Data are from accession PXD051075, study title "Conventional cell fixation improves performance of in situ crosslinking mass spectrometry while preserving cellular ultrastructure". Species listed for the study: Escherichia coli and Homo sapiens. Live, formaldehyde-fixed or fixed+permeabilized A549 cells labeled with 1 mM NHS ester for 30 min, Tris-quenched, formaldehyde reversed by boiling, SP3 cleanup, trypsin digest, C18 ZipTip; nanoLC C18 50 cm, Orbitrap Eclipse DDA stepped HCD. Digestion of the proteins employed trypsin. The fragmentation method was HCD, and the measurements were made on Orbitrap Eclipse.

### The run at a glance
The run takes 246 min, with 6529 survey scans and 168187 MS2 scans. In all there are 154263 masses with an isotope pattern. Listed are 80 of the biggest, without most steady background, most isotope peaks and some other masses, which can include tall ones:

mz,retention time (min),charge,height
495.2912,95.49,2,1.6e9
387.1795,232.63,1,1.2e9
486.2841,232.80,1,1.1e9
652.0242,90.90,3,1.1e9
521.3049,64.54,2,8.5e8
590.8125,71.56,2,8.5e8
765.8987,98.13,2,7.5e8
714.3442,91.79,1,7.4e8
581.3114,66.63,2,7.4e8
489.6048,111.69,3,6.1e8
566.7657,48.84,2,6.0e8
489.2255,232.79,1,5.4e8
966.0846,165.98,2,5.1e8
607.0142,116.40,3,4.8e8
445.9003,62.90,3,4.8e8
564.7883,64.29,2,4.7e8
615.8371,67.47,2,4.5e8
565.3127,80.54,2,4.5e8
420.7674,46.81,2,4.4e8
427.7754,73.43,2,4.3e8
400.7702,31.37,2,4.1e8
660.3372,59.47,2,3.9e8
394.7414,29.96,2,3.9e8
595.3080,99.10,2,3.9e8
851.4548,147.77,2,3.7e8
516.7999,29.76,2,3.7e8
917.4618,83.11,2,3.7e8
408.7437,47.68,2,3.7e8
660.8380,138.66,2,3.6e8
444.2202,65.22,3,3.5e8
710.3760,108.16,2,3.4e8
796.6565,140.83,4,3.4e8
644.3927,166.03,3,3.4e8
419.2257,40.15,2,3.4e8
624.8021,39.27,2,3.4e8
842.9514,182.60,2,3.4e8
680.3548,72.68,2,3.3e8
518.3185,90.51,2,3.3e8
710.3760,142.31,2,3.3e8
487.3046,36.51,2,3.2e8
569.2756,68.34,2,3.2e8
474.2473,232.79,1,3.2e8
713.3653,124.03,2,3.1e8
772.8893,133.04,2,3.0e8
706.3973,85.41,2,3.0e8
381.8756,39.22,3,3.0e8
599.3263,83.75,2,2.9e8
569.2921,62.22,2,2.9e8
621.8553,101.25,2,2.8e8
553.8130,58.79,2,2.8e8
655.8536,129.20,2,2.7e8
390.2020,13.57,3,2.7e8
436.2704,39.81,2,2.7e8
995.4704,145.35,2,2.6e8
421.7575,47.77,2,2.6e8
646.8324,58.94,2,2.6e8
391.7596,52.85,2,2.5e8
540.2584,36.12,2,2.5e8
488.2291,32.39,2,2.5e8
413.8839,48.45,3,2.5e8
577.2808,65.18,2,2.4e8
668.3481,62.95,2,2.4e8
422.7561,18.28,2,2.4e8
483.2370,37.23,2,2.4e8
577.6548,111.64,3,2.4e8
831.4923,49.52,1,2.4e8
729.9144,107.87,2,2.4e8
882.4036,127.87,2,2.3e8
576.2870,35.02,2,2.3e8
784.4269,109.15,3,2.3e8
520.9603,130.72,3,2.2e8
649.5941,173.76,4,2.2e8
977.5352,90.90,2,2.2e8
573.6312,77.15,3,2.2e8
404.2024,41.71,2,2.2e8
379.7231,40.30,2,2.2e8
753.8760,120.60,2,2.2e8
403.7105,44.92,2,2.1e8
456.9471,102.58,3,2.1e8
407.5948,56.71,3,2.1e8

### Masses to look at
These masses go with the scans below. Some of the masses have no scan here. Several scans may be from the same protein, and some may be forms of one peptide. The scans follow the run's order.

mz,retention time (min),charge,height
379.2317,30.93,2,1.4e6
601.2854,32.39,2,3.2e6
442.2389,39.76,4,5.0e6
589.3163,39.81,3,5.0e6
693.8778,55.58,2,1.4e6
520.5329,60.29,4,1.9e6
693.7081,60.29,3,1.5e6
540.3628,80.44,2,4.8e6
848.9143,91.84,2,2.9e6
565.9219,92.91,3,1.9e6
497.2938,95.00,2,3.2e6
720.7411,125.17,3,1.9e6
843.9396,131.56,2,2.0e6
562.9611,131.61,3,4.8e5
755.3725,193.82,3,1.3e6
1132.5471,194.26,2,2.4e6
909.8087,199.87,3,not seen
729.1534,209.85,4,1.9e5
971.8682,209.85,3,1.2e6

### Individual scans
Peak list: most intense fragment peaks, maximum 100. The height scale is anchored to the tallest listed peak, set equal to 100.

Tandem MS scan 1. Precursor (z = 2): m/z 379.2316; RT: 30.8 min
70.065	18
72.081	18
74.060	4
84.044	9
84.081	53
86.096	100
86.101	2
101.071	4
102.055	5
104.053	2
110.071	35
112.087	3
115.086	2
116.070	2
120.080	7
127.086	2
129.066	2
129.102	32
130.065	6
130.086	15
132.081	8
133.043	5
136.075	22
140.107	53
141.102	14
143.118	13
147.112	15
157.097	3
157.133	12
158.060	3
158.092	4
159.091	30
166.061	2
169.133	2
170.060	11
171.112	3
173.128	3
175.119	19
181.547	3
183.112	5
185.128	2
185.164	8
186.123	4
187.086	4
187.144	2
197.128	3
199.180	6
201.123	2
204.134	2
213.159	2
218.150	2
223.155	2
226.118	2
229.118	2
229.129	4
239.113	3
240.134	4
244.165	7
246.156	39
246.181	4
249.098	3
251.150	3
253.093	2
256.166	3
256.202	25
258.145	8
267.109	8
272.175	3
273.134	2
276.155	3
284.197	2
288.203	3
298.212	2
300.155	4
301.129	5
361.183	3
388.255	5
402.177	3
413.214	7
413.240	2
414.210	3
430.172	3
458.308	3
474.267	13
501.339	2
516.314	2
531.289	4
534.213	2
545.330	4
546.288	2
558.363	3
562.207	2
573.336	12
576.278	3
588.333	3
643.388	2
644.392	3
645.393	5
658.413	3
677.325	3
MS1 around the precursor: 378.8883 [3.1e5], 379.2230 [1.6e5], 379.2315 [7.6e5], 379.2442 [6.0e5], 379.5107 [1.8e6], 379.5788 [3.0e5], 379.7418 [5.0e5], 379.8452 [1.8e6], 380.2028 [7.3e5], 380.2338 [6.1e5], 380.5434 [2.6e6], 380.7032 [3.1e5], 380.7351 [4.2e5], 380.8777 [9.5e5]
Match: K[+56.0262]GK[+56.0262]GGAK [0.40]
Protein: SWI/SNF-related matrix-associated actin-dependent regulator of chromatin subfamily A member 2 (SMARCA2, P51531), if the peptide is right
What each peak is:
m/z 84.081: imm(K-NH3)
m/z 129.102: y1-H2O
m/z 130.086: y1-NH3
m/z 147.112: y1
m/z 157.133: a1
m/z 201.123: y2-NH3
m/z 218.150: y2
m/z 258.145: y3-NH3
m/z 516.314: y5
m/z 573.336: y6

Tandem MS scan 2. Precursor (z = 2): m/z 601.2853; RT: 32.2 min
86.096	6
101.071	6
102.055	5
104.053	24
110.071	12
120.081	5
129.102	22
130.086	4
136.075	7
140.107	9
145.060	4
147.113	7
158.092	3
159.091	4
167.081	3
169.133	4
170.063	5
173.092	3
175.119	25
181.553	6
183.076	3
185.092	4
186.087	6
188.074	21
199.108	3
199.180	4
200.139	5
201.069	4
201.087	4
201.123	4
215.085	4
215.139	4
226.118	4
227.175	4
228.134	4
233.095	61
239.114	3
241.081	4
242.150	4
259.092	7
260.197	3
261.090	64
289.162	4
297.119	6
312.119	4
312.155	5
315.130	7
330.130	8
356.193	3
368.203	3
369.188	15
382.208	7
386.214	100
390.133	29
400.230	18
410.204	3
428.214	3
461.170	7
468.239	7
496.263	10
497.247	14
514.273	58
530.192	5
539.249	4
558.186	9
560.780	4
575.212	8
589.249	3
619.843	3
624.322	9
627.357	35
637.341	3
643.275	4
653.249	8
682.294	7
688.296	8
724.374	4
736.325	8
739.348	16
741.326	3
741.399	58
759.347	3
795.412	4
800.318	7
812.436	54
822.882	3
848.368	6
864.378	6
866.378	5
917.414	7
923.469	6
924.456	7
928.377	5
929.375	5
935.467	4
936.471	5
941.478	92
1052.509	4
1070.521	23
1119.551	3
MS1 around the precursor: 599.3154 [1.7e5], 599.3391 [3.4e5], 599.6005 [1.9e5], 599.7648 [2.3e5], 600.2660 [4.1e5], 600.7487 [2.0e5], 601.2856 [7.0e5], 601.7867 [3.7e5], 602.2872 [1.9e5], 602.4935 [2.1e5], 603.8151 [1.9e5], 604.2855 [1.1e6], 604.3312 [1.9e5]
Match: MEEANIQPNR [0.99]
Protein: Leucine-rich PPR motif-containing protein, mitochondrial (LRPPRC, P42704)
What each peak is:
m/z 86.096: imm(L/I)
m/z 101.071: imm(Q)
m/z 102.055: imm(E)
m/z 104.053: imm(M)
m/z 158.092: y1-NH3
m/z 173.092: int EA-CO
m/z 175.119: y1
m/z 183.076: int EA-H2O
m/z 186.087: int AN
m/z 200.139: int NI-CO
m/z 201.087: int EA
m/z 226.118: int QP
m/z 228.134: int NI
m/z 233.095: a2
m/z 241.081: int EE-H2O
m/z 242.150: int IQ
m/z 259.092: int EE
m/z 261.090: b2
m/z 289.162: y2
m/z 297.119: int EAN-H2O
m/z 312.119: int EEA-H2O
m/z 315.130: int EAN
m/z 330.130: int EEA
m/z 356.193: int NIQ
m/z 368.203: y3-H2O
m/z 369.188: y3-NH3
m/z 386.214: y3
m/z 390.133: b3
m/z 428.214: int EANI
m/z 461.170: b4
m/z 496.263: y4-H2O
m/z 497.247: y4-NH3
m/z 514.273: y4
m/z 558.186: b5-NH3
m/z 575.212: b5
m/z 627.357: y5
m/z 688.296: b6
m/z 724.374: y6-NH3
m/z 741.399: y6
m/z 795.412: y7-NH3
m/z 812.436: y7
m/z 923.469: y8-H2O
m/z 924.456: y8-NH3
m/z 941.478: y8
m/z 1052.509: y9-H2O
m/z 1070.521: y9

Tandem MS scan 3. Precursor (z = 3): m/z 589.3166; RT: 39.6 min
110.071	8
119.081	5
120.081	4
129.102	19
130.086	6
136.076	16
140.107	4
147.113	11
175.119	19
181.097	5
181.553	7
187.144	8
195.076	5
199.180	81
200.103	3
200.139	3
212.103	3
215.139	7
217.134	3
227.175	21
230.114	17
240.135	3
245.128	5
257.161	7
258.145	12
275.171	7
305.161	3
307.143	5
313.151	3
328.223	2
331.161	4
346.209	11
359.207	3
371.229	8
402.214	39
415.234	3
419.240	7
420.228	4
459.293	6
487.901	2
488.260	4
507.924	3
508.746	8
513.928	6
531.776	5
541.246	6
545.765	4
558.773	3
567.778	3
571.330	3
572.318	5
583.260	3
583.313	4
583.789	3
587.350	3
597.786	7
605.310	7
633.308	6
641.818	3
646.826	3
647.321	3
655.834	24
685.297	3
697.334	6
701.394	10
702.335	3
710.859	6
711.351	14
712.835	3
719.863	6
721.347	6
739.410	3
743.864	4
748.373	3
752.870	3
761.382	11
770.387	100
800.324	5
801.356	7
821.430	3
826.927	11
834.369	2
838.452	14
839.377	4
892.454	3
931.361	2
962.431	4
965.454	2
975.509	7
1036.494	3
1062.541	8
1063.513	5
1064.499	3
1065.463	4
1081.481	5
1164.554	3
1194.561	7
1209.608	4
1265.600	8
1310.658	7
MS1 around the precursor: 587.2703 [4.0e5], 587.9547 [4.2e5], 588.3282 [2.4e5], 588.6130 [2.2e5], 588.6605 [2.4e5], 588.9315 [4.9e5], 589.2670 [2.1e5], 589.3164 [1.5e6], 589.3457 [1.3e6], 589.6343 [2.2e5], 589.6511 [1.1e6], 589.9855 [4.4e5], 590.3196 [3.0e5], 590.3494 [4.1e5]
Match: LITQTFSHHNQLAQK [0.99]
Protein: Nuclear migration protein nudC (NUDC, Q9Y266)
What each peak is:
m/z 110.071: imm(H)
m/z 120.081: imm(F)
m/z 129.102: y1-H2O
m/z 130.086: y1-NH3
m/z 147.113: y1
m/z 187.144: int IT-CO
m/z 199.180: a2
m/z 200.103: int AQ
m/z 212.103: int TQ-H2O
m/z 215.139: int IT
m/z 227.175: b2
m/z 230.114: int TQ
m/z 257.161: y2-H2O
m/z 258.145: y2-NH3
m/z 275.171: y2
m/z 313.151: int TQT-H2O
m/z 328.223: b3
m/z 331.161: int TQT
m/z 346.209: y3
m/z 459.293: y4
m/z 488.260: y8²⁺
m/z 513.928: y13³⁺
m/z 531.776: y9²⁺
m/z 583.313: precursor-H2O³⁺
m/z 587.350: y5
m/z 605.310: y10²⁺
m/z 646.826: y11-H2O²⁺
m/z 647.321: y11-NH3²⁺
m/z 655.834: y11²⁺
m/z 701.394: y6
m/z 711.351: y12-NH3²⁺
m/z 719.863: y12²⁺
m/z 761.382: y13-H2O²⁺
m/z 770.387: y13²⁺
m/z 821.430: y7-NH3
m/z 826.927: y14²⁺
m/z 838.452: y7
m/z 975.509: y8
m/z 1062.541: y9
m/z 1209.608: y10
m/z 1310.658: y11

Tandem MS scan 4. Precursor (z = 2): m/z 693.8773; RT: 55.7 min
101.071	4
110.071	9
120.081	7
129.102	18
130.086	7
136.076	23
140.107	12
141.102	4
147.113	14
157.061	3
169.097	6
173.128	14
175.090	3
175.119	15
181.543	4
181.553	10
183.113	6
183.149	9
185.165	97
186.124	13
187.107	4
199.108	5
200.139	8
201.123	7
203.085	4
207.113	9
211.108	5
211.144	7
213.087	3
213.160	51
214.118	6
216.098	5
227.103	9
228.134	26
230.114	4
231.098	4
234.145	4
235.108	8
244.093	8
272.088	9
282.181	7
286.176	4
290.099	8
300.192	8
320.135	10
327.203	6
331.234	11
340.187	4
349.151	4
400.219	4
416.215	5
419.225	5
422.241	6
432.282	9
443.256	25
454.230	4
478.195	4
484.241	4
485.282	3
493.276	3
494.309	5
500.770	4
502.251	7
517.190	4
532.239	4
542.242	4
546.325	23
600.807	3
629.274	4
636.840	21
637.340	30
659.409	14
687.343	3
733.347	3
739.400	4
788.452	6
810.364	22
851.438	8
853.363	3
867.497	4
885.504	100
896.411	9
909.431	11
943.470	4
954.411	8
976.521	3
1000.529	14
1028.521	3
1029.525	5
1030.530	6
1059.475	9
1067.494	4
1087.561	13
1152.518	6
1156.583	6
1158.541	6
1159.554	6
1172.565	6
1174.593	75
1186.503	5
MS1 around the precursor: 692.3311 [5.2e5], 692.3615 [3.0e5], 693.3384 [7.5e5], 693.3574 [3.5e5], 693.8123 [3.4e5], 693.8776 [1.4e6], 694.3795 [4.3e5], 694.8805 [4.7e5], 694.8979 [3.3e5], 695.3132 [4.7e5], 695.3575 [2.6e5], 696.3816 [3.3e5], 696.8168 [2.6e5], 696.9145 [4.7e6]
Match: LVSSDPEINTK[+56.0262]K [0.90]
Protein: Nuclear migration protein nudC (NUDC, Q9Y266)
What each peak is:
m/z 129.102: y1-H2O
m/z 130.086: y1-NH3
m/z 147.113: y1
m/z 169.097: int VS-H2O
m/z 185.165: a2
m/z 187.107: int VS
m/z 199.108: int PE-CO
m/z 200.139: int IN-CO
m/z 213.087: int DP
m/z 213.160: b2
m/z 216.098: int NT
m/z 227.103: int PE
m/z 228.134: int IN
m/z 272.088: int SSD-H2O
m/z 282.181: b3-H2O
m/z 286.176: int TK[+56.0262]
m/z 290.099: int SSD
m/z 300.192: b3
m/z 331.234: y2
m/z 340.187: int PEI
m/z 400.219: int NTK[+56.0262]
m/z 432.282: y3
m/z 443.256: y7²⁺
m/z 454.230: int PEIN
m/z 484.241: b5-H2O
m/z 500.770: y8²⁺
m/z 502.251: b5
m/z 546.325: y4
m/z 637.340: y11²⁺
m/z 659.409: y5
m/z 739.400: int PEINTK[+56.0262]
m/z 788.452: y6
m/z 867.497: y7-H2O
m/z 885.504: y7
m/z 1000.529: y8
m/z 1087.561: y9
m/z 1156.583: y10-H2O
m/z 1174.593: y10

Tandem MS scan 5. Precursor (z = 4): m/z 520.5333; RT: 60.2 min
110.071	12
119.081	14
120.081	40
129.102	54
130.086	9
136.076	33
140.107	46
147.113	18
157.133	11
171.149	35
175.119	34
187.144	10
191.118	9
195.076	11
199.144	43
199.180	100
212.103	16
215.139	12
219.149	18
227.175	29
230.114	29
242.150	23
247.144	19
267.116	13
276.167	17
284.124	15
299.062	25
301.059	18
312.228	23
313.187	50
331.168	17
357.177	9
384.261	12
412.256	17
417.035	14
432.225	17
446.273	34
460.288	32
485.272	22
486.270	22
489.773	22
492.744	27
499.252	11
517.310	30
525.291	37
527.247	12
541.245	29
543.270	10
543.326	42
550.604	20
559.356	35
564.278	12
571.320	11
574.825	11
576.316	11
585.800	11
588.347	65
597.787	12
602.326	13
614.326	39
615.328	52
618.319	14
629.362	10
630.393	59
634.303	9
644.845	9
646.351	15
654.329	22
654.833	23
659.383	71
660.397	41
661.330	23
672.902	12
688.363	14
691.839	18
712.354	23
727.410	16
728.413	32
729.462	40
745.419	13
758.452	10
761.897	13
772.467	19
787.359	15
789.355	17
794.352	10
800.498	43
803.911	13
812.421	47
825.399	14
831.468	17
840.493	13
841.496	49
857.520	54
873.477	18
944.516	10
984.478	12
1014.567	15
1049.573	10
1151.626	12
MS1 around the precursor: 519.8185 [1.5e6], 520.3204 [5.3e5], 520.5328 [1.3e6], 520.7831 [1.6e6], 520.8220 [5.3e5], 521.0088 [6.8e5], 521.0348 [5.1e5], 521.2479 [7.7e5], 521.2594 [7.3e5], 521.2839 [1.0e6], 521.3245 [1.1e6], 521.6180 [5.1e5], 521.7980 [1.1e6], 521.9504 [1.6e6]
Relative to scan 3, the neutral mass is about 313.18 Da heavier. Shared peaks include scan 3's b2. Moved by the same mass: that scan's y1 to 460.288 (y3 here), y2 to 588.347 (y4 here), y3 to 659.383 (y5 here), y4 to 772.467 (y6 here), y6 to 1014.567 (y8 here).
Match: LITQTFSHHNQLAQK[+56.0262]TR [0.90]
Protein: Nuclear migration protein nudC (NUDC, Q9Y266)
What each peak is:
m/z 110.071: imm(H)
m/z 120.081: imm(F)
m/z 175.119: y1
m/z 199.180: a2
m/z 227.175: b2
m/z 276.167: y2
m/z 313.187: int QLA
m/z 460.288: y3
m/z 485.272: int AQK[+56.0262]T
m/z 571.320: y4-NH3
m/z 576.316: y9²⁺
m/z 588.347: y4
m/z 618.319: y15³⁺
m/z 644.845: y10²⁺
m/z 654.329: b11²⁺
m/z 654.833: b11²⁺ 13C
m/z 659.383: y5
m/z 688.363: y11²⁺
m/z 761.897: y12²⁺
m/z 772.467: y6
m/z 803.911: y13-NH3²⁺
m/z 812.421: y13²⁺
m/z 1014.567: y8
m/z 1151.626: y9

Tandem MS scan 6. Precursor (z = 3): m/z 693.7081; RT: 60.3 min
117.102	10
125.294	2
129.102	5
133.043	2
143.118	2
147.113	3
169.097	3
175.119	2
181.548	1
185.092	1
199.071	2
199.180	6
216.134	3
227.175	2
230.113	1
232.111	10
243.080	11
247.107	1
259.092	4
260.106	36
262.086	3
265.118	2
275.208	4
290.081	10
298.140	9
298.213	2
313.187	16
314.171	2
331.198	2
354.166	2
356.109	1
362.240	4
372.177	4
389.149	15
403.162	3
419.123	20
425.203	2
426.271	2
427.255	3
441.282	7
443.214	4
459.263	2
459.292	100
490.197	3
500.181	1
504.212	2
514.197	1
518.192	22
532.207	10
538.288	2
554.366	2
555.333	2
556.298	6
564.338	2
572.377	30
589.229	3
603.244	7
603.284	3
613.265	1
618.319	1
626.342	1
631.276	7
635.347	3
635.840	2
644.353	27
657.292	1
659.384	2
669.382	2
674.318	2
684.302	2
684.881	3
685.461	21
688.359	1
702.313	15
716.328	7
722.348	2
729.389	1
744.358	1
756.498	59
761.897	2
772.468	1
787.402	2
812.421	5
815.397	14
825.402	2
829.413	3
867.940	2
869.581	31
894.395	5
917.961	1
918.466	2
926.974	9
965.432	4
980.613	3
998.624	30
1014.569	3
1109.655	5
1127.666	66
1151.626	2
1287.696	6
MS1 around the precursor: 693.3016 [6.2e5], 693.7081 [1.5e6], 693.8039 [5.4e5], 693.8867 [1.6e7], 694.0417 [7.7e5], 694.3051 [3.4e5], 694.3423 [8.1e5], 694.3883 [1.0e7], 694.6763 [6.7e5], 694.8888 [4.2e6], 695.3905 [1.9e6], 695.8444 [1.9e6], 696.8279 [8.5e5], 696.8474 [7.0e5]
Match: LITQTFSHHNQLAQK[+56.0262]TR [0.35]
Protein: Nuclear migration protein nudC (NUDC, Q9Y266), if the peptide is right
What each peak is:
m/z 175.119: y1
m/z 199.180: a2
m/z 227.175: b2
m/z 618.319: y15³⁺
m/z 635.840: y10-H2O²⁺
m/z 659.384: y5
m/z 688.359: y11²⁺
m/z 761.897: y12²⁺
m/z 772.468: y6
m/z 812.421: y13²⁺
m/z 867.940: y14-NH3²⁺
m/z 917.961: y15-H2O²⁺
m/z 918.466: y15-NH3²⁺
m/z 926.974: y15²⁺
m/z 1014.569: y8
m/z 1151.626: y9

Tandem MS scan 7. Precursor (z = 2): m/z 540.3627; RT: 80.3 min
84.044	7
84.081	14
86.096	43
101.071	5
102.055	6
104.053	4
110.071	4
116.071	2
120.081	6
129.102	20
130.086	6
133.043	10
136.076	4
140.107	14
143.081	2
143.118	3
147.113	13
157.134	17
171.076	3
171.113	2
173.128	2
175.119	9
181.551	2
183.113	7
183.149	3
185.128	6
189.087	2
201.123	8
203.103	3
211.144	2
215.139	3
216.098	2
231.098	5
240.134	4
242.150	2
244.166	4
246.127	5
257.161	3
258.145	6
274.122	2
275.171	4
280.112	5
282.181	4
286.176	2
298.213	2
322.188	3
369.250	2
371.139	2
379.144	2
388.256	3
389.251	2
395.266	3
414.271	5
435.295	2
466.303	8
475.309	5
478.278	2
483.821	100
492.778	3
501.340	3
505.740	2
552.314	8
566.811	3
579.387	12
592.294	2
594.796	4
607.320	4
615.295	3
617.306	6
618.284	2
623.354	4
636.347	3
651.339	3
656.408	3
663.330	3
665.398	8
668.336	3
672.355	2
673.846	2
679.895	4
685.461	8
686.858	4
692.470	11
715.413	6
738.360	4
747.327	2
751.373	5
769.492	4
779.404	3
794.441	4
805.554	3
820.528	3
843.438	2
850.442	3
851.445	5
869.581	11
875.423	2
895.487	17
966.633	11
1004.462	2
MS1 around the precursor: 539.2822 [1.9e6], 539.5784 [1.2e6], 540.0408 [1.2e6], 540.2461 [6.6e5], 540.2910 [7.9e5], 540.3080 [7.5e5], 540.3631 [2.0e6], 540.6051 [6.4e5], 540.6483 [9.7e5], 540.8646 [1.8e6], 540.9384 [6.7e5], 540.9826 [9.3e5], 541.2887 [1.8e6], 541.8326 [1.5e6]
Match: IPK[+56.0262]K[+56.0262]LLQK [0.90]
Protein: Leucine-rich PPR motif-containing protein, mitochondrial (LRPPRC, P42704)
What each peak is:
m/z 84.044: imm(Q-NH3)
m/z 84.081: imm(K-NH3)
m/z 86.096: imm(L/I)
m/z 101.071: imm(Q)
m/z 129.102: y1-H2O
m/z 130.086: y1-NH3
m/z 147.113: y1
m/z 183.149: a2
m/z 211.144: b2
m/z 242.150: int LQ
m/z 257.161: y2-H2O
m/z 258.145: y2-NH3
m/z 275.171: y2
m/z 282.181: int PK[+56.0262]
m/z 298.213: int K[+56.0262]L
m/z 369.250: int K[+56.0262]K[+56.0262]
m/z 388.256: y3
m/z 395.266: b3
m/z 435.295: y6²⁺
m/z 466.303: int PK[+56.0262]K[+56.0262]
m/z 475.309: y7-NH3²⁺
m/z 483.821: y7²⁺
m/z 501.340: y4
m/z 579.387: b4
m/z 685.461: y5
m/z 692.470: b5
m/z 805.554: b6
m/z 820.528: int PK[+56.0262]K[+56.0262]LLQ
m/z 869.581: y6
m/z 966.633: y7

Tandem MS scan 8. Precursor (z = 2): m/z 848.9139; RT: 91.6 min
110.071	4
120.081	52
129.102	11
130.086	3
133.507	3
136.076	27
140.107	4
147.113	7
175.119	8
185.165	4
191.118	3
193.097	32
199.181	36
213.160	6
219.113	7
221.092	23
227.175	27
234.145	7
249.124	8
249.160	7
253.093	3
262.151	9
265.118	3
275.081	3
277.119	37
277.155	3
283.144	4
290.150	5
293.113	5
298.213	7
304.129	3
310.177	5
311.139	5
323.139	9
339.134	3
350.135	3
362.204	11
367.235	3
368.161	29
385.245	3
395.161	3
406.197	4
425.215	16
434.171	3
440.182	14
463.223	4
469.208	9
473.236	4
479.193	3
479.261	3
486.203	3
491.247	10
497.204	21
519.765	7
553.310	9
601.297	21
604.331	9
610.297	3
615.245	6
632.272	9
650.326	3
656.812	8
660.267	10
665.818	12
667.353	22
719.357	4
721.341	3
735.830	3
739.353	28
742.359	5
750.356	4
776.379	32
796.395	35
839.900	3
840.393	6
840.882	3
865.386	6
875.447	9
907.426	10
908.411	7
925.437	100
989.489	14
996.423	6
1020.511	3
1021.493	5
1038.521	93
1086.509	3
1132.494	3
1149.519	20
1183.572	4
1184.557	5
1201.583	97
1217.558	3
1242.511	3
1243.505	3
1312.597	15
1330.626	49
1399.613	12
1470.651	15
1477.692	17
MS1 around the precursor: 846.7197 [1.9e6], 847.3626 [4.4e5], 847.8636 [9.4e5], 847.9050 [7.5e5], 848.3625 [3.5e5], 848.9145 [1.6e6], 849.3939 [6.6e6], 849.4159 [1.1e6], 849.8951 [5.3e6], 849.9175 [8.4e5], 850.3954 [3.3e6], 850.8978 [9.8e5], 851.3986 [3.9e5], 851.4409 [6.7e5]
Match: LIASYC[+57.0215]NVGDIEGASK [0.99]
Protein: Leucine-rich PPR motif-containing protein, mitochondrial (LRPPRC, P42704)
What each peak is:
m/z 129.102: y1-H2O
m/z 130.086: y1-NH3
m/z 136.076: imm(Y)
m/z 147.113: y1
m/z 199.181: a2
m/z 227.175: b2
m/z 234.145: y2
m/z 298.213: b3
m/z 362.204: y4
m/z 367.235: b4-H2O
m/z 385.245: b4
m/z 473.236: y5-H2O
m/z 491.247: y5
m/z 604.331: y6
m/z 719.357: y7
m/z 735.830: y14²⁺
m/z 776.379: y8
m/z 875.447: y9
m/z 989.489: y10
m/z 1132.494: y11-NH3
m/z 1149.519: y11
m/z 1399.613: y13
m/z 1470.651: y14
Probable co-eluting peptide: GYFEYIEENKYSR/2 at m/z 849.39, with y1 175.119, b2 221.092, y2 262.151, b3 368.161, y3 425.215, b4 497.204, y4 553.310, b5 660.267, y5 667.353, y6 796.395, y7 925.437, y8 1038.521, y9 1201.583, y10 1330.626, y11 1477.692

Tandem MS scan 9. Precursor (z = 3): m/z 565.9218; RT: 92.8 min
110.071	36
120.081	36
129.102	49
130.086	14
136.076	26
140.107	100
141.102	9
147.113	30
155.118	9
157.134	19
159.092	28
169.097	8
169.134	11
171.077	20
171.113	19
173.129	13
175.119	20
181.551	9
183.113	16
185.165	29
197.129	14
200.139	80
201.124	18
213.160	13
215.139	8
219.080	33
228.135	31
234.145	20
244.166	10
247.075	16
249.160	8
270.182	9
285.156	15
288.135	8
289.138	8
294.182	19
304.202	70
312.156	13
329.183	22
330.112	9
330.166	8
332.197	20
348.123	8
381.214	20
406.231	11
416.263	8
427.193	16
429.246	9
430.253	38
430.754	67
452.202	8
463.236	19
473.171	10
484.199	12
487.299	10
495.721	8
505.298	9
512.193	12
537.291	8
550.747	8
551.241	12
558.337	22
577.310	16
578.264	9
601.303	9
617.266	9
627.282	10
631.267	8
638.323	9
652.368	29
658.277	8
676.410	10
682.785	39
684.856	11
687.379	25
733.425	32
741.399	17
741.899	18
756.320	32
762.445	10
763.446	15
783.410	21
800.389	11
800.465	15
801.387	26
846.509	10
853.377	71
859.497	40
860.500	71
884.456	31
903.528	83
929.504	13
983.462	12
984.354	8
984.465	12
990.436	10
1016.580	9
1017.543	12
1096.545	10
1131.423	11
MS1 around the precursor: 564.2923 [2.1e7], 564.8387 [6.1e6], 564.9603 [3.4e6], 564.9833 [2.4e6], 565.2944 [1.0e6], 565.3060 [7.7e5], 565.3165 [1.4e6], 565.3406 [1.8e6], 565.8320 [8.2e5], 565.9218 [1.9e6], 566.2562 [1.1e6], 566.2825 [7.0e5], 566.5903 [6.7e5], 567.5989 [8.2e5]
Match: K[+56.0262]FMDQHPEMDFSK [0.90]
Protein: Nuclear migration protein nudC (NUDC, Q9Y266)
What each peak is:
m/z 110.071: imm(H)
m/z 120.081: imm(F)
m/z 129.102: y1-H2O
m/z 130.086: y1-NH3
m/z 147.113: y1
m/z 157.134: a1
m/z 234.145: y2
m/z 304.202: a2
m/z 332.197: b2
m/z 381.214: y3
m/z 427.193: y7²⁺
m/z 463.236: b3
m/z 473.171: int PEMD
m/z 495.721: y8²⁺
m/z 512.193: int MDQH
m/z 550.747: y9-H2O²⁺
m/z 551.241: y9-NH3²⁺
m/z 578.264: b4
m/z 617.266: y10²⁺
m/z 627.282: y5
m/z 658.277: b10²⁺
m/z 682.785: y11²⁺
m/z 756.320: y6
m/z 853.377: y7
m/z 990.436: y8

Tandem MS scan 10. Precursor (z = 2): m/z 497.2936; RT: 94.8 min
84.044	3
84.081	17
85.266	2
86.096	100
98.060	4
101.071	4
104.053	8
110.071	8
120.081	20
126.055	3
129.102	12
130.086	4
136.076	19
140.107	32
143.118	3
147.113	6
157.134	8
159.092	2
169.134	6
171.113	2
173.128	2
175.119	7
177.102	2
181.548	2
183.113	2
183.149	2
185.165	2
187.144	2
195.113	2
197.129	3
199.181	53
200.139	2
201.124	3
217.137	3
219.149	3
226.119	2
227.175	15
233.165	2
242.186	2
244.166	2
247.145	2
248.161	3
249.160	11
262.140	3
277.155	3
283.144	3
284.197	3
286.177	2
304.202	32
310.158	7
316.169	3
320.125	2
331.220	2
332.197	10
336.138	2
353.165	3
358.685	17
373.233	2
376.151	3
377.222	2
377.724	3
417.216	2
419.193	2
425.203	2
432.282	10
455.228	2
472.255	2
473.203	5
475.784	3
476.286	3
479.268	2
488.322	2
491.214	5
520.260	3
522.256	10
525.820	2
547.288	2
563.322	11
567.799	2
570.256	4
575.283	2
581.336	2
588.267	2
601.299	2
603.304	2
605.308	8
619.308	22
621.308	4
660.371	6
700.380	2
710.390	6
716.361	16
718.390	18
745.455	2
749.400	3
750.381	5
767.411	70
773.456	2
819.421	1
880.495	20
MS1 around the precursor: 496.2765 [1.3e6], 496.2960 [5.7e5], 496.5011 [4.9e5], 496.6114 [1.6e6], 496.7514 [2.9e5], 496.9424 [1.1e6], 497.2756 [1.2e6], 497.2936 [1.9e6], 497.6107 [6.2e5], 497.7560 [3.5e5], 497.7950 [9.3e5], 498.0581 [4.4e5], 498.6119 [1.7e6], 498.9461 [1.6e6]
Match: ILGFMK[+56.0262]TK [0.90]
Protein: Leucine-rich PPR motif-containing protein, mitochondrial (LRPPRC, P42704)
What each peak is:
m/z 84.081: imm(K-NH3)
m/z 86.096: imm(L/I)
m/z 104.053: imm(M)
m/z 120.081: imm(F)
m/z 129.102: y1-H2O
m/z 130.086: y1-NH3
m/z 143.118: int LG-CO
m/z 147.113: y1
m/z 171.113: int LG
m/z 199.181: a2
m/z 227.175: b2
m/z 248.161: y2
m/z 284.197: b3
m/z 286.177: int K[+56.0262]T
m/z 316.169: int MK[+56.0262]
m/z 336.138: int GFM
m/z 417.216: int MK[+56.0262]T
m/z 432.282: y3
m/z 520.260: int GFMK[+56.0262]
m/z 563.322: y4
m/z 710.390: y5
m/z 749.400: y6-H2O
m/z 750.381: y6-NH3
m/z 767.411: y6
m/z 880.495: y7

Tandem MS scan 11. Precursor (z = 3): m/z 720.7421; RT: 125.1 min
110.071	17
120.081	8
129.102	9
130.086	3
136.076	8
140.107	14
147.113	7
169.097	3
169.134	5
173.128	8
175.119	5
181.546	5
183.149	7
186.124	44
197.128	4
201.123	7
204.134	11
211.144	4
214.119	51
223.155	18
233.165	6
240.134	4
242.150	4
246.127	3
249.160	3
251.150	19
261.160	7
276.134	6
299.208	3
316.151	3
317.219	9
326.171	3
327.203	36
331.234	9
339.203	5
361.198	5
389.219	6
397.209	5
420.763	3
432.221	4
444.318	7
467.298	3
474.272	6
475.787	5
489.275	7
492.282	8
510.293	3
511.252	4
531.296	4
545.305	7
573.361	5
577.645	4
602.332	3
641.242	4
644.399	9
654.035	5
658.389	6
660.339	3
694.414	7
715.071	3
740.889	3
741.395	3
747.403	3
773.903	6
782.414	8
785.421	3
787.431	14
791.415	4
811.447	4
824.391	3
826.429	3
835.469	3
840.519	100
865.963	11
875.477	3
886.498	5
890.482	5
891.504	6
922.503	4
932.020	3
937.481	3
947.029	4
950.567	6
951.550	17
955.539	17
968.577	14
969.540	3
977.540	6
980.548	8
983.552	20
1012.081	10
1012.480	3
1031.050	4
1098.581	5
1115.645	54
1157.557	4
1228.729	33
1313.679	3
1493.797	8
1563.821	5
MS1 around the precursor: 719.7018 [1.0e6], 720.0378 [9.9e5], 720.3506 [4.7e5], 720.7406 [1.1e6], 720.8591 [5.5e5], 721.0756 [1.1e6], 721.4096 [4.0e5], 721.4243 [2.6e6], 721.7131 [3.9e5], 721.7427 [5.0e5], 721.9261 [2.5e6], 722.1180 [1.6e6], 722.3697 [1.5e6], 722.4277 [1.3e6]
Match: ISPIQKPQGLDPVEILQER [0.90]
Protein: SWI/SNF-related matrix-associated actin-dependent regulator of chromatin subfamily A member 2 (SMARCA2, P51531)
What each peak is:
m/z 173.128: a2
m/z 175.119: y1
m/z 201.123: b2
m/z 432.221: y3
m/z 492.282: y8²⁺
m/z 545.305: y4
m/z 654.035: y17³⁺
m/z 658.389: y5
m/z 747.403: y13²⁺
m/z 787.431: y6
m/z 811.447: y14²⁺
m/z 875.477: y15²⁺
m/z 886.498: y7
m/z 932.020: y16²⁺
m/z 980.548: y17²⁺
m/z 983.552: y8
m/z 1098.581: y9
m/z 1493.797: y13

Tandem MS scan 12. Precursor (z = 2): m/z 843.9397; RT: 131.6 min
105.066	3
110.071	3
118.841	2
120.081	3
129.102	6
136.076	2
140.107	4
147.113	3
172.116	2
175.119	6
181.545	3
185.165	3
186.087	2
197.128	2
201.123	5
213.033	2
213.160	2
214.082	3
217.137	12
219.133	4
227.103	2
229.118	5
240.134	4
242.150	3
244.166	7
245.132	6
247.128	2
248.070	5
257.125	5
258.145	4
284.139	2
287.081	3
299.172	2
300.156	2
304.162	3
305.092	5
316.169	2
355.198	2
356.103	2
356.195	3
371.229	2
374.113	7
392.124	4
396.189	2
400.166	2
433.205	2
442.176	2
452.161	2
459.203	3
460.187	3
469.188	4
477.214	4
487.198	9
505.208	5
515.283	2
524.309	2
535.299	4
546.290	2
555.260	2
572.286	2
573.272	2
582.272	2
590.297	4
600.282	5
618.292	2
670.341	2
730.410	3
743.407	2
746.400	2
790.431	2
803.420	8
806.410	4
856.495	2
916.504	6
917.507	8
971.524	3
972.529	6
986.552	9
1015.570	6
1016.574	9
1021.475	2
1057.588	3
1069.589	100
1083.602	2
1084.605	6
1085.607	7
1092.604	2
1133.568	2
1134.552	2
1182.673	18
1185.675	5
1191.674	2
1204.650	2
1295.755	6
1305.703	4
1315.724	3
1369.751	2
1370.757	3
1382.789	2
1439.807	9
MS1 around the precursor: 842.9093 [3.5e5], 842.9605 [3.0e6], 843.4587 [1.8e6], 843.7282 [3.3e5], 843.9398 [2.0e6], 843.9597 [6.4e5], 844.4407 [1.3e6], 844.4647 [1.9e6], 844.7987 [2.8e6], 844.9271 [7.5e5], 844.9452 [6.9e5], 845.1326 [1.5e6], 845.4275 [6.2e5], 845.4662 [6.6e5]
Match: SC[+57.0215]GSLLPELK[+56.0262]LEER [0.90]
Protein: Leucine-rich PPR motif-containing protein, mitochondrial (LRPPRC, P42704)
What each peak is:
m/z 175.119: y1
m/z 201.123: int SL
m/z 227.103: int PE
m/z 240.134: int GSL-H2O
m/z 248.070: b2
m/z 258.145: int GSL
m/z 287.081: b3-H2O
m/z 304.162: y2
m/z 305.092: b3
m/z 371.229: int GSLL
m/z 374.113: b4-H2O
m/z 392.124: b4
m/z 433.205: y3
m/z 477.214: a5
m/z 487.198: b5-H2O
m/z 505.208: b5
m/z 524.309: int PELK[+56.0262]
m/z 535.299: y8²⁺
m/z 546.290: y4
m/z 590.297: a6
m/z 600.282: b6-H2O
m/z 618.292: b6
m/z 730.410: y5
m/z 972.529: y7
m/z 1069.589: y8
m/z 1182.673: y9
m/z 1295.755: y10
m/z 1382.789: y11
m/z 1439.807: y12

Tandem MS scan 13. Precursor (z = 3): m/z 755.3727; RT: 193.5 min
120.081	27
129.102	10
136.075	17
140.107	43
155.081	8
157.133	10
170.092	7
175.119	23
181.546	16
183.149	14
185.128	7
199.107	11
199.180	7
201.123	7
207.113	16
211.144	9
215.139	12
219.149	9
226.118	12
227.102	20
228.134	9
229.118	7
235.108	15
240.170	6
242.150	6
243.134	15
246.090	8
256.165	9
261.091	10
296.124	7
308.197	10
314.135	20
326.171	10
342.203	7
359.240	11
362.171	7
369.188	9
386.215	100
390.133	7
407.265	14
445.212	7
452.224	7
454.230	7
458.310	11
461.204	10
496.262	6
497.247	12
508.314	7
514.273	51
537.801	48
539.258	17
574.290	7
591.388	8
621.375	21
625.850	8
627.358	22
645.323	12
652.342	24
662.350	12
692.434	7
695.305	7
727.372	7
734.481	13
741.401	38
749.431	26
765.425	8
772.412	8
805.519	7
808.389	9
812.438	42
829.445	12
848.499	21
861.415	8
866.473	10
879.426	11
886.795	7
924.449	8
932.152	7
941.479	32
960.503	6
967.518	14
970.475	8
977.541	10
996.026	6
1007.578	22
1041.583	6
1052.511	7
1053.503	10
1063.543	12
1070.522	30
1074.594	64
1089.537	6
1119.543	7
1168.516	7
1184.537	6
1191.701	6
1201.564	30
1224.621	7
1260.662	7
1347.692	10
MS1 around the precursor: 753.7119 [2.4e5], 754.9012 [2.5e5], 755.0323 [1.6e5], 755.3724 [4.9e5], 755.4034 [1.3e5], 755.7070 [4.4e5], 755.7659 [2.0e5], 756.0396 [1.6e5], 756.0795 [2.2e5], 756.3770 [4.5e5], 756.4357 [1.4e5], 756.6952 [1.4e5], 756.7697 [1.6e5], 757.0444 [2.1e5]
Relative to scan 2, this peptide measures about 1062.54 Da heavier. Shared peaks include that scan's y1, y3, y4, y5, y6, y7, y8 and y9.
Match: FSPTDFLAK[+56.0262]MEEANIQPNR [0.90]
Protein: Leucine-rich PPR motif-containing protein, mitochondrial (LRPPRC, P42704)
What each peak is:
m/z 120.081: imm(F)
m/z 175.119: y1
m/z 207.113: a2
m/z 235.108: b2
m/z 296.124: int PTD-H2O
m/z 314.135: int PTD
m/z 369.188: y3-NH3
m/z 386.215: y3
m/z 390.133: int MEE
m/z 445.212: int K[+56.0262]ME
m/z 461.204: int PTDF
m/z 496.262: y4-H2O
m/z 497.247: y4-NH3
m/z 514.273: y4
m/z 574.290: int PTDFL
m/z 627.358: y5
m/z 645.323: int PTDFLA
m/z 695.305: b6
m/z 741.401: y6
m/z 808.389: b7
m/z 812.438: y7
m/z 861.415: b8-H2O
m/z 879.426: b8
m/z 924.449: y8-NH3
m/z 941.479: y8
m/z 1052.511: y9-H2O
m/z 1053.503: y9-NH3
m/z 1063.543: b9
m/z 1070.522: y9
m/z 1184.537: y10-NH3
m/z 1201.564: y10

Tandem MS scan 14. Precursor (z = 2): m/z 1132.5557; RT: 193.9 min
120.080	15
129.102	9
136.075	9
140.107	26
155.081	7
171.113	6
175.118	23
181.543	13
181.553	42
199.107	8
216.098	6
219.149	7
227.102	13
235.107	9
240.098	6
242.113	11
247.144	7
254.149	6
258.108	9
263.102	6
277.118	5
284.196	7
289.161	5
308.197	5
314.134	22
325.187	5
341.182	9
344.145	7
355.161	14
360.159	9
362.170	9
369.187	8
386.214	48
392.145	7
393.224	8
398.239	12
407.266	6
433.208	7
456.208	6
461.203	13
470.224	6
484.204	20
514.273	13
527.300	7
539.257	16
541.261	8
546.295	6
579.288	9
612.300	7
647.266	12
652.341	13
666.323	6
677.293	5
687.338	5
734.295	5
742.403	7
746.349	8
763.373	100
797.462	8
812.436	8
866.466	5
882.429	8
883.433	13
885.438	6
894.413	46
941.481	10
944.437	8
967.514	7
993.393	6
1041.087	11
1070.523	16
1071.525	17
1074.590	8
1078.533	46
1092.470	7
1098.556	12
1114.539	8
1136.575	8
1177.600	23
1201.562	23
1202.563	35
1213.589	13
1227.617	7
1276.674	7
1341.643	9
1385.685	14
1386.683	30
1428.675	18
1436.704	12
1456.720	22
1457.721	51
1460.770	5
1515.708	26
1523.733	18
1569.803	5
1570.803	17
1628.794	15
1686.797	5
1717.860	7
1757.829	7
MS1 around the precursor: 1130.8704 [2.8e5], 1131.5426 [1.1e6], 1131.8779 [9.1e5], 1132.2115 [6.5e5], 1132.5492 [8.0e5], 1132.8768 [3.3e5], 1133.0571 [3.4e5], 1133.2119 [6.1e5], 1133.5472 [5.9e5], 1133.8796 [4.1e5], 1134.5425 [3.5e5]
The same neutral mass as scan 13, at another charge and at about the same time. Recurring here: that scan's b2, y1, y3, y4, y7, y8, y9 and y10.
Match: FSPTDFLAK[+56.0262]MEEANIQPNR [0.90]
Protein: Leucine-rich PPR motif-containing protein, mitochondrial (LRPPRC, P42704)
What each peak is:
m/z 120.080: imm(F)
m/z 175.118: y1
m/z 235.107: b2
m/z 289.161: y2
m/z 369.187: y3-NH3
m/z 386.214: y3
m/z 433.208: b4
m/z 514.273: y4
m/z 677.293: b6-H2O
m/z 812.436: y7
m/z 941.481: y8
m/z 1070.523: y9
m/z 1071.525: y9 13C
m/z 1201.562: y10
m/z 1385.685: y11
m/z 1456.720: y12
m/z 1569.803: y13

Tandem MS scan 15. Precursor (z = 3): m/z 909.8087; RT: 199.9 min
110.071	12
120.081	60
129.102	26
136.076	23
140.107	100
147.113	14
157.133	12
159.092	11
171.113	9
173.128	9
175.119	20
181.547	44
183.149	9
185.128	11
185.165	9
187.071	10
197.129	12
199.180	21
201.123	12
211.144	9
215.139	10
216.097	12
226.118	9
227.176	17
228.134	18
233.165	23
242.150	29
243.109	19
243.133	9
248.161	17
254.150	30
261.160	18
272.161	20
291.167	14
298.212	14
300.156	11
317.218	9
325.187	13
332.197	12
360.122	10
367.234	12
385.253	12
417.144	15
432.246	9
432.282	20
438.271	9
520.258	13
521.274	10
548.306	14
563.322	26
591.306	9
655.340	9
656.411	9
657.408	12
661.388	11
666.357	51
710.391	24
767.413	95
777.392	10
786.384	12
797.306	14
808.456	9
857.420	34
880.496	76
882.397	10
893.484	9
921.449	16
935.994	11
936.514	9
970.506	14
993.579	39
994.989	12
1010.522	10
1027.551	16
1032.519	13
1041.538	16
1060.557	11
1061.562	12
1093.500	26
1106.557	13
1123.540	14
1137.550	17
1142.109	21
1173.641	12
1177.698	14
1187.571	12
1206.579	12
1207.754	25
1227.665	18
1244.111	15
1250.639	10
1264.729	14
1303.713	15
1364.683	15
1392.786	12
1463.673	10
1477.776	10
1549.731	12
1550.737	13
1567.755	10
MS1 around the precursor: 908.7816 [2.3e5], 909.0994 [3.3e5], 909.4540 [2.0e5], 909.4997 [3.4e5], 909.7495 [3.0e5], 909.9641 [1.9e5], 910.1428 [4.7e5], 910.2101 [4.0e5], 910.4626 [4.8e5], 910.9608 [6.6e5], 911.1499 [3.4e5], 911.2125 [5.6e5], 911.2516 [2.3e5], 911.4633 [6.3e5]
Against scan 10, the neutral mass is about 1733.83 Da heavier. The peaks in common include that scan's b2, y1, y2, y3, y4, y5, y6 and y7.
Match: LIASYC[+57.0215]NVGDIEGASK[+56.0262]ILGFMK[+56.0262]TK [0.90]
Protein: Leucine-rich PPR motif-containing protein, mitochondrial (LRPPRC, P42704)
What each peak is:
m/z 120.081: imm(F)
m/z 129.102: y1-H2O
m/z 136.076: imm(Y)
m/z 147.113: y1
m/z 199.180: a2
m/z 216.097: int GAS
m/z 227.176: b2
m/z 248.161: y2
m/z 254.150: int IAS-H2O
m/z 272.161: int IAS
m/z 298.212: b3
m/z 300.156: int IEG
m/z 367.234: b4-H2O
m/z 432.282: y3
m/z 520.258: int GFMK[+56.0262]
m/z 548.306: b5
m/z 563.322: y4
m/z 710.391: y5
m/z 767.413: y6
m/z 880.496: y7
m/z 921.449: b8
m/z 993.579: y8
m/z 1093.500: b10
m/z 1177.698: y9
m/z 1206.579: b11
m/z 1264.729: y10
m/z 1392.786: y12
m/z 1463.673: b14

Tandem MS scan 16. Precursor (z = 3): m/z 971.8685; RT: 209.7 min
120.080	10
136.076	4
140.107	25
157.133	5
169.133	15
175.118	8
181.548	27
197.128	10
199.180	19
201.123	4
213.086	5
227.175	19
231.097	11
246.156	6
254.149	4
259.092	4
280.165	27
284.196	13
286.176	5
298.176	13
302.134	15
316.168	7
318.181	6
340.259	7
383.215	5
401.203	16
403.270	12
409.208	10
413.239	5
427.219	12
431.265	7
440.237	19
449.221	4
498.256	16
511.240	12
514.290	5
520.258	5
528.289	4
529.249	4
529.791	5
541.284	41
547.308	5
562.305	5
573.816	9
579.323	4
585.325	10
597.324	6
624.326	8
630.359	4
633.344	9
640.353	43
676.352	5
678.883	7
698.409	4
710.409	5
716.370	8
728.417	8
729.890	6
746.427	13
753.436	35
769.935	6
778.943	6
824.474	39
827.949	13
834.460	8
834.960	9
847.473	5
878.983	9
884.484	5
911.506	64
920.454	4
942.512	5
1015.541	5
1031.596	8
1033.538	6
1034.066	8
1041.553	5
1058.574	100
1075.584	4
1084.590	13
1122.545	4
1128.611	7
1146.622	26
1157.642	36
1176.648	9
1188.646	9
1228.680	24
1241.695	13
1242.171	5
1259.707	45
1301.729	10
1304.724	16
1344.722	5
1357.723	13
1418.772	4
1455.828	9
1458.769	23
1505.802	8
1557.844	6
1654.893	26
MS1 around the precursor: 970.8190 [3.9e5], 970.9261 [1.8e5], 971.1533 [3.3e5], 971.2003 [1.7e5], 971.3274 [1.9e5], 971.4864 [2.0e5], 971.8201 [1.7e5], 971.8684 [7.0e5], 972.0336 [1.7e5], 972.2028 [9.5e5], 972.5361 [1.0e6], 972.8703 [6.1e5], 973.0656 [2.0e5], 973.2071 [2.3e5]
Match: ILGFMK[+56.0262]TK[+56.0262]DLPVTEAVFSALVTGHAR [0.85]
Protein: Leucine-rich PPR motif-containing protein, mitochondrial (LRPPRC, P42704)
What each peak is:
m/z 120.080: imm(F)
m/z 169.133: int PV-CO
m/z 175.118: y1
m/z 197.128: int PV
m/z 199.180: a2
m/z 201.123: int VT
m/z 213.086: int TE-H2O
m/z 227.175: b2
m/z 231.097: int TE
m/z 246.156: y2
m/z 280.165: int PVT-H2O
m/z 284.196: b3
m/z 286.176: int K[+56.0262]T
m/z 298.176: int PVT
m/z 302.134: int TEA
m/z 316.168: int MK[+56.0262]
m/z 318.181: int LGF
m/z 383.215: y3
m/z 401.203: int TK[+56.0262]D
m/z 403.270: a4
m/z 413.239: int K[+56.0262]DL
m/z 427.219: int PVTE
m/z 431.265: b4
m/z 440.237: y4
m/z 449.221: int LGFM
m/z 498.256: int PVTEA
m/z 514.290: int TK[+56.0262]DL
m/z 520.258: int GFMK[+56.0262]
m/z 529.791: y10²⁺
m/z 541.284: y5
m/z 562.305: b5
m/z 573.816: b9²⁺
m/z 579.323: y11²⁺
m/z 585.325: int K[+56.0262]TK[+56.0262]D
m/z 597.324: int PVTEAV
m/z 630.359: b10²⁺
m/z 640.353: y6
m/z 678.883: b11²⁺
m/z 728.417: b12²⁺
m/z 729.890: y14²⁺
m/z 746.427: b6
m/z 753.436: y7
m/z 769.935: b13-H2O²⁺
m/z 778.943: b13²⁺
m/z 824.474: y8
m/z 827.949: y16²⁺
m/z 834.460: b14-H2O²⁺
m/z 834.960: b14-H2O²⁺ 13C
m/z 847.473: b7
m/z 878.983: b15²⁺
m/z 884.484: y17²⁺
m/z 911.506: y9
m/z 1031.596: b8
m/z 1034.066: y19²⁺
m/z 1041.553: y10-NH3
m/z 1058.574: y10
m/z 1075.584: y20-H2O²⁺
m/z 1084.590: y20²⁺
m/z 1128.611: b9-H2O
m/z 1146.622: b9
m/z 1157.642: y11
m/z 1176.648: y21²⁺
m/z 1228.680: y12
m/z 1241.695: b10-H2O
m/z 1242.171: y22²⁺
m/z 1259.707: b10
m/z 1357.723: y13
m/z 1455.828: b12
m/z 1458.769: y14
m/z 1557.844: y15
m/z 1654.893: y16

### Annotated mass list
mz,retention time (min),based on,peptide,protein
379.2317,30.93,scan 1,K[+56.0262]GK[+56.0262]GGAK (only a guess),"SMARCA2, if the peptide is right"
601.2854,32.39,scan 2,MEEANIQPNR,LRPPRC
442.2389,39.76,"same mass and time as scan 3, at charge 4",LITQTFSHHNQLAQK,NUDC
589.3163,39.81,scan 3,LITQTFSHHNQLAQK,NUDC
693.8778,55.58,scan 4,LVSSDPEINTK[+56.0262]K,NUDC
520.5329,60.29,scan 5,LITQTFSHHNQLAQK[+56.0262]TR,NUDC
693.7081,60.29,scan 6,LITQTFSHHNQLAQK[+56.0262]TR (only a guess),"NUDC, if the peptide is right"
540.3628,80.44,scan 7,IPK[+56.0262]K[+56.0262]LLQK,LRPPRC
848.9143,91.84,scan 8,LIASYC[+57.0215]NVGDIEGASK,LRPPRC
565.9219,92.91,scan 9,K[+56.0262]FMDQHPEMDFSK,NUDC
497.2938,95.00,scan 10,ILGFMK[+56.0262]TK,LRPPRC
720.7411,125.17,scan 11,ISPIQKPQGLDPVEILQER,SMARCA2
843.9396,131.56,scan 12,SC[+57.0215]GSLLPELK[+56.0262]LEER,LRPPRC
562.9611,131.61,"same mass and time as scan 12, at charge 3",SC[+57.0215]GSLLPELK[+56.0262]LEER,LRPPRC
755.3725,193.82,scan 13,FSPTDFLAK[+56.0262]MEEANIQPNR,LRPPRC
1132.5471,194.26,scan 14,FSPTDFLAK[+56.0262]MEEANIQPNR,LRPPRC
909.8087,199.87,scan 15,LIASYC[+57.0215]NVGDIEGASK[+56.0262]ILGFMK[+56.0262]TK,LRPPRC
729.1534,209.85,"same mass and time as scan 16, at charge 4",ILGFMK[+56.0262]TK[+56.0262]DLPVTEAVFSALVTGHAR,LRPPRC
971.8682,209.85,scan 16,ILGFMK[+56.0262]TK[+56.0262]DLPVTEAVFSALVTGHAR,LRPPRC

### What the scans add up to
- Scans 2, 7, 8, 10, 12, 13, 14, 15 and 16: 8 peptides of Leucine-rich PPR motif-containing protein, mitochondrial (LRPPRC, P42704). These scans cover residues 100-107, 129-142, 179-197 and 203-244 of its 1394 residues.
- Scans 3, 4, 5 and 9: 4 peptides of Nuclear migration protein nudC (NUDC, Q9Y266). These scans cover residues 54-70, 257-268 and 315-327 of its 331 residues. Scan 6 may belong here too.